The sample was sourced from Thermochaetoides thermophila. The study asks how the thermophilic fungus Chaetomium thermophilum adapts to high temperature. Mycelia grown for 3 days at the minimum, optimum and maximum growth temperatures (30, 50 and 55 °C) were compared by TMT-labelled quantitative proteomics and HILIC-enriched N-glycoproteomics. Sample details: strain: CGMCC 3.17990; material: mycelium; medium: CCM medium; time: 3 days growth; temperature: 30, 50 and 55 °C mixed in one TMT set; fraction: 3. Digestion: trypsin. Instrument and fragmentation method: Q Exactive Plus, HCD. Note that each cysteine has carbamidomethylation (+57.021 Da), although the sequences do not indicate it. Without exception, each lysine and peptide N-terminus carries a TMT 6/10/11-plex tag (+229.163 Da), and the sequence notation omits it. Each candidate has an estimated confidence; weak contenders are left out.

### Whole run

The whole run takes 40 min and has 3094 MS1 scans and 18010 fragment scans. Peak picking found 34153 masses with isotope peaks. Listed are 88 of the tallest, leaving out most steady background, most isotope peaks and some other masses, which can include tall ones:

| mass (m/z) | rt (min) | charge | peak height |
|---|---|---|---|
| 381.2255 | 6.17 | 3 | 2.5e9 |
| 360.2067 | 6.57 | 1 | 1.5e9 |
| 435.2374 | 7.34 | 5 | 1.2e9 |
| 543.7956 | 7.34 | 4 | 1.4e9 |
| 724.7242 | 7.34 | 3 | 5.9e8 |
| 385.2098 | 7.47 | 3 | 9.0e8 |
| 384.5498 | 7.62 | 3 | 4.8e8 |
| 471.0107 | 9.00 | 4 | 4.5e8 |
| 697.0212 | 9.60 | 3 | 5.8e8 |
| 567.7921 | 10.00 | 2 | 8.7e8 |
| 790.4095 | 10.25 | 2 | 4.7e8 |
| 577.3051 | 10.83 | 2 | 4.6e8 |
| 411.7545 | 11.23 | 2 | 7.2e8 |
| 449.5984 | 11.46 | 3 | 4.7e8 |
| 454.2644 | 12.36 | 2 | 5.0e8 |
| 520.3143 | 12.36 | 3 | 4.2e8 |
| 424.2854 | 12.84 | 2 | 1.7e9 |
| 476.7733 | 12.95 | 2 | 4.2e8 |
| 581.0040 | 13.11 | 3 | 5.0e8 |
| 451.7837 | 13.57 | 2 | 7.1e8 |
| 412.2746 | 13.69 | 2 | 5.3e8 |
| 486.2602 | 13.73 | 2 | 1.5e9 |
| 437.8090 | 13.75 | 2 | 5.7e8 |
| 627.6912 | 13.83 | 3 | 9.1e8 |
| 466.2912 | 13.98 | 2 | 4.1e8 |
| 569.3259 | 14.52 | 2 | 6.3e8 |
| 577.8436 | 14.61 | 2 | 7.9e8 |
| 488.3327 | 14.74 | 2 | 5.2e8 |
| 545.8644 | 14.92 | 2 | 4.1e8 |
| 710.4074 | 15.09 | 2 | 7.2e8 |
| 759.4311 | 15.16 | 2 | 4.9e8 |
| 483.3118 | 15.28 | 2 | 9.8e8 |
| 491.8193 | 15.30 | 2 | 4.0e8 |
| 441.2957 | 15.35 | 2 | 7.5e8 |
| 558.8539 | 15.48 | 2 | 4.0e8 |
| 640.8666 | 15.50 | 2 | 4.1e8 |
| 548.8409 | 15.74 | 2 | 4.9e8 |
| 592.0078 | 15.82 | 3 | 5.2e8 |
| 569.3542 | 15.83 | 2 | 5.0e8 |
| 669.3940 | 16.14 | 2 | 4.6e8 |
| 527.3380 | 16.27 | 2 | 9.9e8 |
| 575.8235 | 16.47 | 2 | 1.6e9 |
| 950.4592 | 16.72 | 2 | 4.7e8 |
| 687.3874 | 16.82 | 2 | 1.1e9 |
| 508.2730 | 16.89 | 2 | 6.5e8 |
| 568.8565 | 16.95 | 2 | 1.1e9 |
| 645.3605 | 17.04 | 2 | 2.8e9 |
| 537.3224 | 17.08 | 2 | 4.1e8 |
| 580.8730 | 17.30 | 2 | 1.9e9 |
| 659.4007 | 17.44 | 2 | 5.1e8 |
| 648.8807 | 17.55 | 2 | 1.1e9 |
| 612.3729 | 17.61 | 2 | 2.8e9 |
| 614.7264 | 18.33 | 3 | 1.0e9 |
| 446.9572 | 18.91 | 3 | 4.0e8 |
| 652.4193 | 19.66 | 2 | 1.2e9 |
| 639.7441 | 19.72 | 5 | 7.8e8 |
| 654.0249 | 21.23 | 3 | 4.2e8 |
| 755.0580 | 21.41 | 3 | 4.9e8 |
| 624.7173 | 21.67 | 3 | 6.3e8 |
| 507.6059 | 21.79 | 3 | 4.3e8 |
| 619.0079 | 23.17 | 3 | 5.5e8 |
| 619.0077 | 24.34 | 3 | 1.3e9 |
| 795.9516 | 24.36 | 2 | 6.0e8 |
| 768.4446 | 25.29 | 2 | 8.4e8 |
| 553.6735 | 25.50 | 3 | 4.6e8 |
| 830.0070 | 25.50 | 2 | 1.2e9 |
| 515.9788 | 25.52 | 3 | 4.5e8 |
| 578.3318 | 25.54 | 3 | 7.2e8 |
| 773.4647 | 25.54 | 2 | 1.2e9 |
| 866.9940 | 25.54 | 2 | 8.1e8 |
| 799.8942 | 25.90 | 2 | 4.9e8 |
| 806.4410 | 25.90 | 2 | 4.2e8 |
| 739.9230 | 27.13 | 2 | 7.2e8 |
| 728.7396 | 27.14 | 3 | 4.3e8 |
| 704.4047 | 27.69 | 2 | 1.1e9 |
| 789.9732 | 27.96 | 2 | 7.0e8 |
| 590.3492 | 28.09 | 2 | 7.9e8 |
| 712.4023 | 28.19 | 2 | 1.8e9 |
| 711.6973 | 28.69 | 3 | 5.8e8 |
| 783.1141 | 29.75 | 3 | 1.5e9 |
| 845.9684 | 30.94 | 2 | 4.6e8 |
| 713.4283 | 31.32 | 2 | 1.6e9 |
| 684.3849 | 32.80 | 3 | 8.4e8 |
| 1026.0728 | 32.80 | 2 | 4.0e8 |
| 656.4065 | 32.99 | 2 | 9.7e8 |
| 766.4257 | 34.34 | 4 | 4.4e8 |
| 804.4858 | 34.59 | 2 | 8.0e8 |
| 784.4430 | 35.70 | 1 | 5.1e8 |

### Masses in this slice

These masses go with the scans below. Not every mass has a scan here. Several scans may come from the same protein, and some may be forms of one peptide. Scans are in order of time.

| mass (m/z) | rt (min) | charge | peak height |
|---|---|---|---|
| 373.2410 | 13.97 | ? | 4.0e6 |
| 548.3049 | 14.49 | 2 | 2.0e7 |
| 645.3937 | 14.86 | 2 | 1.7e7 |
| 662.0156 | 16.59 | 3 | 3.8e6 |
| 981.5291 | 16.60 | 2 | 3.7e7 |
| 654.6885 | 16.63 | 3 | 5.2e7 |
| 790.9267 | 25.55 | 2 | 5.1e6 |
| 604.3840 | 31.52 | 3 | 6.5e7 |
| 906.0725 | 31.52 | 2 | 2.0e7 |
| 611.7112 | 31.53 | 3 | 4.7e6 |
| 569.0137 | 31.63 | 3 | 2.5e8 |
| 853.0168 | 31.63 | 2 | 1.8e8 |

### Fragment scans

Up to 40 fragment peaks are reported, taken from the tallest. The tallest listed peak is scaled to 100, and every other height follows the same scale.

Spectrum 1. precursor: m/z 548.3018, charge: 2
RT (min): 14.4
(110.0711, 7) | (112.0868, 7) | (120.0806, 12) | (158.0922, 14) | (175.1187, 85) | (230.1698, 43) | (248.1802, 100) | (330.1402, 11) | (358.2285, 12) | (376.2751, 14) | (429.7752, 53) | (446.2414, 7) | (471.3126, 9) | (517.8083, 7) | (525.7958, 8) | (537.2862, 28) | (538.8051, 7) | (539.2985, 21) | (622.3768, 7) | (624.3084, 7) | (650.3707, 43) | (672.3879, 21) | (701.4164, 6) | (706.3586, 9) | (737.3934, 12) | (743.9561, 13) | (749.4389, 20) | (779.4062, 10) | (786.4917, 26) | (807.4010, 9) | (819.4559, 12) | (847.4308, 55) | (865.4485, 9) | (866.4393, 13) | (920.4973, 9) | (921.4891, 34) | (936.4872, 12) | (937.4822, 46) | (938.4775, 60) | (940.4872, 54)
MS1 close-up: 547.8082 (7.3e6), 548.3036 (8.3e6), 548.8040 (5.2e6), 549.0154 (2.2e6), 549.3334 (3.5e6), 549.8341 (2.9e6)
Explained peaks: 175.1187 [y1]; 779.4062 [y7]; 537.2862 [b3]; 650.3707 [b4]; 749.4389 [b5]; 921.4891 [b7]; 158.0922 [y1-NH3]; 330.1402 [y3-NH3]; 622.3768 [a4]; 539.2985 [prec-H2O++]; 112.0868 [immonium R-NH3]; 230.1698 [intact tag]
Suggested sequence: SGYLVGDR 99%
Protein: Glutathione S-transferase-like protein (CTHT_0068220, G0SH05, Chaetomium thermophilum)

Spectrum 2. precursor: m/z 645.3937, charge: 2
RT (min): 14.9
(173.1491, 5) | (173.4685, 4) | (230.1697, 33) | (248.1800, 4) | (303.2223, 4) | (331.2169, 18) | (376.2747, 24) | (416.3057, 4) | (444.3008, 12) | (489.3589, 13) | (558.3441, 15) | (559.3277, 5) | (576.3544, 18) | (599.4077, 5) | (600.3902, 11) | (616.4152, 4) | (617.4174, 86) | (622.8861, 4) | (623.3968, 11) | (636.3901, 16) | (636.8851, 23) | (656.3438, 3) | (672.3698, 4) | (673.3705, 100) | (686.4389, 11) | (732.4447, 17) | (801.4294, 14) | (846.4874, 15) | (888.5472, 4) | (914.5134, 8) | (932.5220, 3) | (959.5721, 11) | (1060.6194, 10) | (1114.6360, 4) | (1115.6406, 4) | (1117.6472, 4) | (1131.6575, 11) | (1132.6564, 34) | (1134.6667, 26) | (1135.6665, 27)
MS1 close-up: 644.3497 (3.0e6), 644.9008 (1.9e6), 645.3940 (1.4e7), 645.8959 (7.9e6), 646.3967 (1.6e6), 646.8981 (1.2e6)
Explained peaks: 376.2747 [y1]; 489.3589 [y2]; 617.4174 [y3]; 732.4447 [y4]; 846.4874 [y5]; 959.5721 [y6]; 331.2169 [b1]; 444.3008 [b2]; 558.3441 [b3]; 673.3705 [b4]; 801.4294 [b5]; 914.5134 [b6]; 599.4077 [y3-H2O]; 600.3902 [y3-NH3]; 656.3438 [b4-NH3]; 303.2223 [a1]; 416.3057 [a2]; 636.3901 [prec-H2O++]; 636.8851 [prec-NH3++]; 230.1697 [intact tag]
Suggested sequence: TLNN(+0.98)QIK 99%
Protein: Putative GTP binding protein (CTHT_0001700, G0RZ49, Chaetomium thermophilum)

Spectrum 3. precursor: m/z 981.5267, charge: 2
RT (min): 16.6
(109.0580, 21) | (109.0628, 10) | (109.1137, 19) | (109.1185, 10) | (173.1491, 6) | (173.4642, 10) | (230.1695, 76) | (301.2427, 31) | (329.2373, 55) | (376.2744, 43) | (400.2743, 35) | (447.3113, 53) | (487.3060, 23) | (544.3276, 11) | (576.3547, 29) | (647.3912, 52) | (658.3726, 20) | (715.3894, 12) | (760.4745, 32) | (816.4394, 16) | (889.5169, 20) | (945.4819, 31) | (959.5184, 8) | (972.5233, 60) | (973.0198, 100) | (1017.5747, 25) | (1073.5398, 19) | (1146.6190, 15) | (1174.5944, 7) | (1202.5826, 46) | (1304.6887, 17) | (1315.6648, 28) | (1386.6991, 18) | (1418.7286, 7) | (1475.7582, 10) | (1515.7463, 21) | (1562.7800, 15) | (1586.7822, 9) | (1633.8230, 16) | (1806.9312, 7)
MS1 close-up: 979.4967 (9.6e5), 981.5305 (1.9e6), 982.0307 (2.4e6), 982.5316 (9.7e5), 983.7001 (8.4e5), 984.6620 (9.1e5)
Explained peaks: 376.2744 [y1]; 447.3113 [y2]; 576.3547 [y3]; 647.3912 [y4]; 760.4745 [y5]; 889.5169 [y6]; 1017.5747 [y7]; 1146.6190 [y8]; 1304.6887 [y10]; 1418.7286 [y11]; 1475.7582 [y12]; 1562.7800 [y13]; 1633.8230 [y14]; 329.2373 [b1]; 400.2743 [b2]; 487.3060 [b3]; 544.3276 [b4]; 658.3726 [b5]; 715.3894 [b6]; 816.4394 [b7]; 945.4819 [b8]; 1073.5398 [b9]; 1202.5826 [b10]; 1315.6648 [b11]; 1386.6991 [b12]; 1515.7463 [b13]; 1586.7822 [b14]; 301.2427 [a1]; 1174.5944 [a10]; 972.5233 [prec-H2O++]; 973.0198 [prec-NH3++]; 230.1695 [intact tag]
Suggested sequence: VASGNGTEQEIAEAK 99%
Protein: ATP synthase subunit delta, mitochondrial (CTHT_0024170, G0S5B0, Chaetomium thermophilum)

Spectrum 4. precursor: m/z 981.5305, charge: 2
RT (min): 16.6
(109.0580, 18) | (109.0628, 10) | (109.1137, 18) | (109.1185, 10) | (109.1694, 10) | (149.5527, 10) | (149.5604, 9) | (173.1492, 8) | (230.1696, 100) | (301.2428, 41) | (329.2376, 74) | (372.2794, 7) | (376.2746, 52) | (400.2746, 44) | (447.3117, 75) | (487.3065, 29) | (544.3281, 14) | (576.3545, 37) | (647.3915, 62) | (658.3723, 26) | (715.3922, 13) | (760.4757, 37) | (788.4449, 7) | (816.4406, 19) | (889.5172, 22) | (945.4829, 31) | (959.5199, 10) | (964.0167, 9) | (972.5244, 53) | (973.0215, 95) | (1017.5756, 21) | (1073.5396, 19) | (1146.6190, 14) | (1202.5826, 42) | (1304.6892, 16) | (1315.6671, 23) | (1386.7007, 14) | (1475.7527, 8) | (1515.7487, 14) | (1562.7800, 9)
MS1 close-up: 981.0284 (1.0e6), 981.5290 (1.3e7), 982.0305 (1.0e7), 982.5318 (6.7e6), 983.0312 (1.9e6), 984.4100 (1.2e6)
Same precursor as scan 3 and at about the same time. Shared peaks include that scan's y4, y5, y6, y7, y8, y10, y12 and y13.
Explained peaks: 376.2746 [y1]; 447.3117 [y2]; 576.3545 [y3]; 647.3915 [y4]; 760.4757 [y5]; 889.5172 [y6]; 1017.5756 [y7]; 1146.6190 [y8]; 1304.6892 [y10]; 1475.7527 [y12]; 1562.7800 [y13]; 329.2376 [b1]; 400.2746 [b2]; 487.3065 [b3]; 544.3281 [b4]; 658.3723 [b5]; 715.3922 [b6]; 816.4406 [b7]; 945.4829 [b8]; 1073.5396 [b9]; 1202.5826 [b10]; 1315.6671 [b11]; 1386.7007 [b12]; 1515.7487 [b13]; 301.2428 [a1]; 372.2794 [a2]; 788.4449 [a7]; 972.5244 [prec-H2O++]; 973.0215 [prec-NH3++]; 230.1696 [intact tag]
Suggested sequence: VASGNGTEQEIAEAK 99%
Protein: ATP synthase subunit delta, mitochondrial (CTHT_0024170, G0S5B0, Chaetomium thermophilum)

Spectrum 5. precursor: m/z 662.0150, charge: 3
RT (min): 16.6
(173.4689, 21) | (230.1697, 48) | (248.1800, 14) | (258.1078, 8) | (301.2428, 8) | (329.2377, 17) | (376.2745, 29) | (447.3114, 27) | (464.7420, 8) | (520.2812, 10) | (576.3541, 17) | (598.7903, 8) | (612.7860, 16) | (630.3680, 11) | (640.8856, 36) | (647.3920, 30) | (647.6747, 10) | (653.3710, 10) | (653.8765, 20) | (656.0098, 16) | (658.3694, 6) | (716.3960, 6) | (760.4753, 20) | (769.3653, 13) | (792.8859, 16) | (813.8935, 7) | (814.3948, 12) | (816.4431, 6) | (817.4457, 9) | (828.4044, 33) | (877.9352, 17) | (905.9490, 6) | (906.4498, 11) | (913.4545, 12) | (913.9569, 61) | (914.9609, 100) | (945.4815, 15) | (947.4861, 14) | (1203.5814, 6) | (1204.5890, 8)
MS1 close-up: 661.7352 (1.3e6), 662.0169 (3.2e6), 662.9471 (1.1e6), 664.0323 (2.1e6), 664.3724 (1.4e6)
Explained peaks: no assignments
Suggested sequence: not identified

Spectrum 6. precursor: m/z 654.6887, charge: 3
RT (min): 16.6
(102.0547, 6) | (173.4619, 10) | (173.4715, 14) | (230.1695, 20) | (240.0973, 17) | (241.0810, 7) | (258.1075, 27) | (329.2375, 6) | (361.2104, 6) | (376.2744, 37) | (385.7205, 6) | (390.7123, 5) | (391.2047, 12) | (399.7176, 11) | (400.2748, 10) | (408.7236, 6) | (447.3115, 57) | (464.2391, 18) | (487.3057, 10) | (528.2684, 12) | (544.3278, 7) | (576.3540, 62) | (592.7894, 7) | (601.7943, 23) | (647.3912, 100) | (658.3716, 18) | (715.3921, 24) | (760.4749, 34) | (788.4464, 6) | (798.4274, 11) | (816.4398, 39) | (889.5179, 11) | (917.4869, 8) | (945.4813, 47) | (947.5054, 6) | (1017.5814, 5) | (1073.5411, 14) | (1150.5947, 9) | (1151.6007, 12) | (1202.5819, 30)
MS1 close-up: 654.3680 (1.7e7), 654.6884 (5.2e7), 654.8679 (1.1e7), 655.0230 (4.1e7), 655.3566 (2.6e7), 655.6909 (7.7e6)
Same neutral mass as scan 4, in a different charge state and at about the same time. Recurring here: scan 4's b10, y1, y2, y3, y4, y5, y6 and y7.
Explained peaks: 376.2744 [y1]; 447.3115 [y2]; 576.3540 [y3]; 647.3912 [y4]; 760.4749 [y5]; 889.5179 [y6]; 1017.5814 [y7]; 329.2375 [b1]; 400.2748 [b2]; 487.3057 [b3]; 544.3278 [b4]; 658.3716 [b5]; 715.3921 [b6]; 816.4398 [b7]; 945.4813 [b8]; 1073.5411 [b9]; 1202.5819 [b10]; 798.4274 [b7-H2O]; 788.4464 [a7]; 917.4869 [a8]; 240.0973 [internal EQ-H2O]; 258.1075 [internal EQ]; 102.0547 [immonium E]; 230.1695 [intact tag]
Suggested sequence: VASGNGTEQEIAEAK 99%
Protein: ATP synthase subunit delta, mitochondrial (CTHT_0024170, G0S5B0, Chaetomium thermophilum)

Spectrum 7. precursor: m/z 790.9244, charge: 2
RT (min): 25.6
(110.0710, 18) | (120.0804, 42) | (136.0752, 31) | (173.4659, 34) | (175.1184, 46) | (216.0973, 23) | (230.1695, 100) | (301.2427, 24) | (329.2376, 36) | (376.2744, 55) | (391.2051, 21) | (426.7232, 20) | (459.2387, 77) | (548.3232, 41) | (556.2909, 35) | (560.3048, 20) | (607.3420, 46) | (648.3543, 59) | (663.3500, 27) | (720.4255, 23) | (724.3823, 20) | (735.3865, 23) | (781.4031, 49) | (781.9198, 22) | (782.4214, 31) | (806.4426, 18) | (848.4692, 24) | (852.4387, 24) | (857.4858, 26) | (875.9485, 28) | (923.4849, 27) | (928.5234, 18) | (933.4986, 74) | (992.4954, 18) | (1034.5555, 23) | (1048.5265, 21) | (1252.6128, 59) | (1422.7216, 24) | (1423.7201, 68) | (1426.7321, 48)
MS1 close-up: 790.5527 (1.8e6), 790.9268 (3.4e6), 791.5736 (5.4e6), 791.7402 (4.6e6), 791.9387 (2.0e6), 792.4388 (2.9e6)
Explained peaks: 175.1184 [y1]; 933.4986 [y8]; 1048.5265 [y9]; 1252.6128 [y11]; 329.2376 [b1]; 648.3543 [b4]; 735.3865 [b5]; 848.4692 [b6]; 301.2427 [a1]; 781.9198 [prec-H2O++]; 120.0804 [immonium F]; 230.1695 [intact tag]; 782.4214 [prec-H2O++ 13C]
Suggested sequence: VGFDSITSQIER 99%
Protein: Putative GTP binding protein (CTHT_0001700, G0RZ49, Chaetomium thermophilum)

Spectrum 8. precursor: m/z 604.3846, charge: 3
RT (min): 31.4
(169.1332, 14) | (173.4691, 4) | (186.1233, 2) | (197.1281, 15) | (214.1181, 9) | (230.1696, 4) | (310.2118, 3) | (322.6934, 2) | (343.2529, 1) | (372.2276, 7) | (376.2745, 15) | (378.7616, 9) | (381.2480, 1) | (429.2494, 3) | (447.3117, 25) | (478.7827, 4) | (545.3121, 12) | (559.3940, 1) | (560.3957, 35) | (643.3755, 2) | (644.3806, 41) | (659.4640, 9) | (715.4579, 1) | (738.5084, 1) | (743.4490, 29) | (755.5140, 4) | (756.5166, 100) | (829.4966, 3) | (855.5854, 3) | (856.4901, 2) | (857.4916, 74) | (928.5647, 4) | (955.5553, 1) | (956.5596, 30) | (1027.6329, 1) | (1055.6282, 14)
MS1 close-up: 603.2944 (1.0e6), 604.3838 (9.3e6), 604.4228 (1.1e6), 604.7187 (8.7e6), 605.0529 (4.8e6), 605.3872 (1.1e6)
Explained peaks: 376.2745 [y1]; 447.3117 [y2]; 560.3957 [y3]; 659.4640 [y4]; 756.5166 [y5]; 378.7616 [y5++]; 855.5854 [y6]; 343.2529 [b1]; 545.3121 [b3]; 644.3806 [b4]; 743.4490 [b5]; 857.4916 [b6]; 956.5596 [b7]; 1055.6282 [b8]; 715.4579 [a5]; 829.4966 [a6]; 928.5647 [a7]; 1027.6329 [a8]; 169.1332 [internal VP-CO]; 186.1233 [internal VN-CO]; 197.1281 [internal VP]; 214.1181 [internal VN]; 310.2118 [internal PVI]; 381.2480 [internal PVIA]; 230.1696 [intact tag]
Suggested sequence: LSDVVNVVPVIAK 99%
Protein: Putative GTP binding protein (CTHT_0001700, G0RZ49, Chaetomium thermophilum)

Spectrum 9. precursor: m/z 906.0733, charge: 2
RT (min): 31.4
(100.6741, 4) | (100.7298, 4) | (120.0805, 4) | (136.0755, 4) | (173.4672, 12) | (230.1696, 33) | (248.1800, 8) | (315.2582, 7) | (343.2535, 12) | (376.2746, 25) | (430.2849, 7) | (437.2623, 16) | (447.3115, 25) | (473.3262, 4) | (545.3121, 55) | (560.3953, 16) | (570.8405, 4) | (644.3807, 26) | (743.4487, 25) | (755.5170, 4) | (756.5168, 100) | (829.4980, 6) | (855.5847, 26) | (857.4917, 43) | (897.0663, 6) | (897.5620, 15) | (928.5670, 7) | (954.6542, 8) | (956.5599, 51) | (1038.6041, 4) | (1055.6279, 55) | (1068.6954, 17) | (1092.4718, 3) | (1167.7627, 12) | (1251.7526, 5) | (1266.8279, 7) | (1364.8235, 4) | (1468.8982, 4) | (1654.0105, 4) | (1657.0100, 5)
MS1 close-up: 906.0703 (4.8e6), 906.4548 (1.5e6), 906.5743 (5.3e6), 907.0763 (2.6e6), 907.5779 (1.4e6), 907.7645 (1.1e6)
The same neutral mass as scan 8, at another charge and at about the same time. Recurring here: that scan's b6, b7, b8, y1, y2, y3, y5 and y6.
Explained peaks: 376.2746 [y1]; 447.3115 [y2]; 560.3953 [y3]; 756.5168 [y5]; 855.5847 [y6]; 954.6542 [y7]; 1068.6954 [y8]; 1167.7627 [y9]; 1266.8279 [y10]; 1468.8982 [y12]; 343.2535 [b1]; 430.2849 [b2]; 545.3121 [b3]; 644.3807 [b4]; 743.4487 [b5]; 857.4917 [b6]; 956.5599 [b7]; 1055.6279 [b8]; 1251.7526 [b10]; 1364.8235 [b11]; 1038.6041 [b8-NH3]; 315.2582 [a1]; 829.4980 [a6]; 928.5670 [a7]; 897.0663 [prec-H2O++]; 897.5620 [prec-NH3++]; 230.1696 [intact tag]
Suggested sequence: LSDVVNVVPVIAK 99%
Protein: Putative GTP binding protein (CTHT_0001700, G0RZ49, Chaetomium thermophilum)

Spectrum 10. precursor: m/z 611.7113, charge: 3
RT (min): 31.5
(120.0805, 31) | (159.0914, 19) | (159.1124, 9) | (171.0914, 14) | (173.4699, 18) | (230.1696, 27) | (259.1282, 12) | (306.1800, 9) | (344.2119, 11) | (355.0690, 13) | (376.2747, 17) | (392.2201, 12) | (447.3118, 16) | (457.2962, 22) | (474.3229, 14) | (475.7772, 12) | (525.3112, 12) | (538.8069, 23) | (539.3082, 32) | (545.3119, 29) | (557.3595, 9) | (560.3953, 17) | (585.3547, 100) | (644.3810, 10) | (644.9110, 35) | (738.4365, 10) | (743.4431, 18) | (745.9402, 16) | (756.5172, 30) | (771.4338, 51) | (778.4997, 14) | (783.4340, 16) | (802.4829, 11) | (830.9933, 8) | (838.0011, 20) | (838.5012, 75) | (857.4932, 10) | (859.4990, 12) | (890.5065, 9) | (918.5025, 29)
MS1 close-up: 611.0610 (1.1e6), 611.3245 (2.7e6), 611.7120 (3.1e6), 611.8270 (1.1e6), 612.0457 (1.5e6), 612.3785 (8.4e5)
Explained peaks: no assignments
Suggested sequence: unassigned

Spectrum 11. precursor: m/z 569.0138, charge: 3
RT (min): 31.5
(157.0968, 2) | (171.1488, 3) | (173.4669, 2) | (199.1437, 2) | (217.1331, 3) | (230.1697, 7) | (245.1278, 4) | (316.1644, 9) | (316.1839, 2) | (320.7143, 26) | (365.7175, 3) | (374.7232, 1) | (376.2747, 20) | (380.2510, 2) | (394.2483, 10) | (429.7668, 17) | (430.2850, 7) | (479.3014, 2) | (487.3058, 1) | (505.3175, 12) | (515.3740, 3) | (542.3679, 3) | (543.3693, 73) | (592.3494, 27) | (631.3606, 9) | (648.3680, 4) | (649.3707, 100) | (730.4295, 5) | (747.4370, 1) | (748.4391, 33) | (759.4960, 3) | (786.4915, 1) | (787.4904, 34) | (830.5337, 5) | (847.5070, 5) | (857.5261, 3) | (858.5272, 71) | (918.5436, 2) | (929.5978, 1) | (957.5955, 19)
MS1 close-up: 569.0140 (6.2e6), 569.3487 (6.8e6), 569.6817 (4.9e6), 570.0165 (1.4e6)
Explained peaks: 376.2747 [y1]; 505.3175 [y2]; 592.3494 [y3]; 649.3707 [y4]; 748.4391 [y5]; 374.7232 [y5++]; 847.5070 [y6]; 918.5436 [y7]; 430.2850 [b2]; 543.3693 [b3]; 787.4904 [b5]; 858.5272 [b6]; 957.5955 [b7]; 487.3058 [y2-H2O]; 631.3606 [y4-H2O]; 316.1839 [y4-H2O++]; 730.4295 [y5-H2O]; 365.7175 [y5-H2O++]; 515.3740 [a3]; 759.4960 [a5]; 830.5337 [a6]; 929.5978 [a7]; 157.0968 [internal VG]; 171.1488 [internal VV-CO]; 199.1437 [internal VV]; 217.1331 [internal PF-CO]; 245.1278 [internal PF]; 316.1644 [internal PFA]; 230.1697 [intact tag]
Suggested sequence: SLIPFAVVGSEK 99%
Protein: Putative GTP binding protein (CTHT_0001700, G0RZ49, Chaetomium thermophilum)

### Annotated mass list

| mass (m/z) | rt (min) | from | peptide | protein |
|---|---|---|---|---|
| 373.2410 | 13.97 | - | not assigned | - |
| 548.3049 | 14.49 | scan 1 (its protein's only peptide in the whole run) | SGYLVGDR | Glutathione S-transferase-like protein (G0SH05) (rests on one peptide) |
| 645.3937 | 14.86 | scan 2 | TLNN(+0.98)QIK | Putative GTP binding protein (G0RZ49) |
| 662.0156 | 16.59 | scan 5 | not assigned | - |
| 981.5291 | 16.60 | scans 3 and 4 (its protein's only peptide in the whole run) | VASGNGTEQEIAEAK | ATP synthase subunit delta, mitochondrial (G0S5B0) (rests on one peptide) |
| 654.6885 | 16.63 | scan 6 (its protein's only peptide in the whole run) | VASGNGTEQEIAEAK | ATP synthase subunit delta, mitochondrial (G0S5B0) (rests on one peptide) |
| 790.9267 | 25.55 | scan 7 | VGFDSITSQIER | Putative GTP binding protein (G0RZ49) |
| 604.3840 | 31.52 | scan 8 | LSDVVNVVPVIAK | Putative GTP binding protein (G0RZ49) |
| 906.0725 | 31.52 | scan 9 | LSDVVNVVPVIAK | Putative GTP binding protein (G0RZ49) |
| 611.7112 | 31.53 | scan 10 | not assigned | - |
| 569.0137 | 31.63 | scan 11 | SLIPFAVVGSEK | Putative GTP binding protein (G0RZ49) |
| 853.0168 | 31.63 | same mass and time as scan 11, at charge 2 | SLIPFAVVGSEK | Putative GTP binding protein (G0RZ49) |

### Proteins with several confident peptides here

- Scans 2, 7, 8, 9 and 11: 4 peptides of Putative GTP binding protein (CTHT_0001700, G0RZ49, Chaetomium thermophilum). These scans cover residues 15-26, 169-181 and 222-240 of its 343 residues.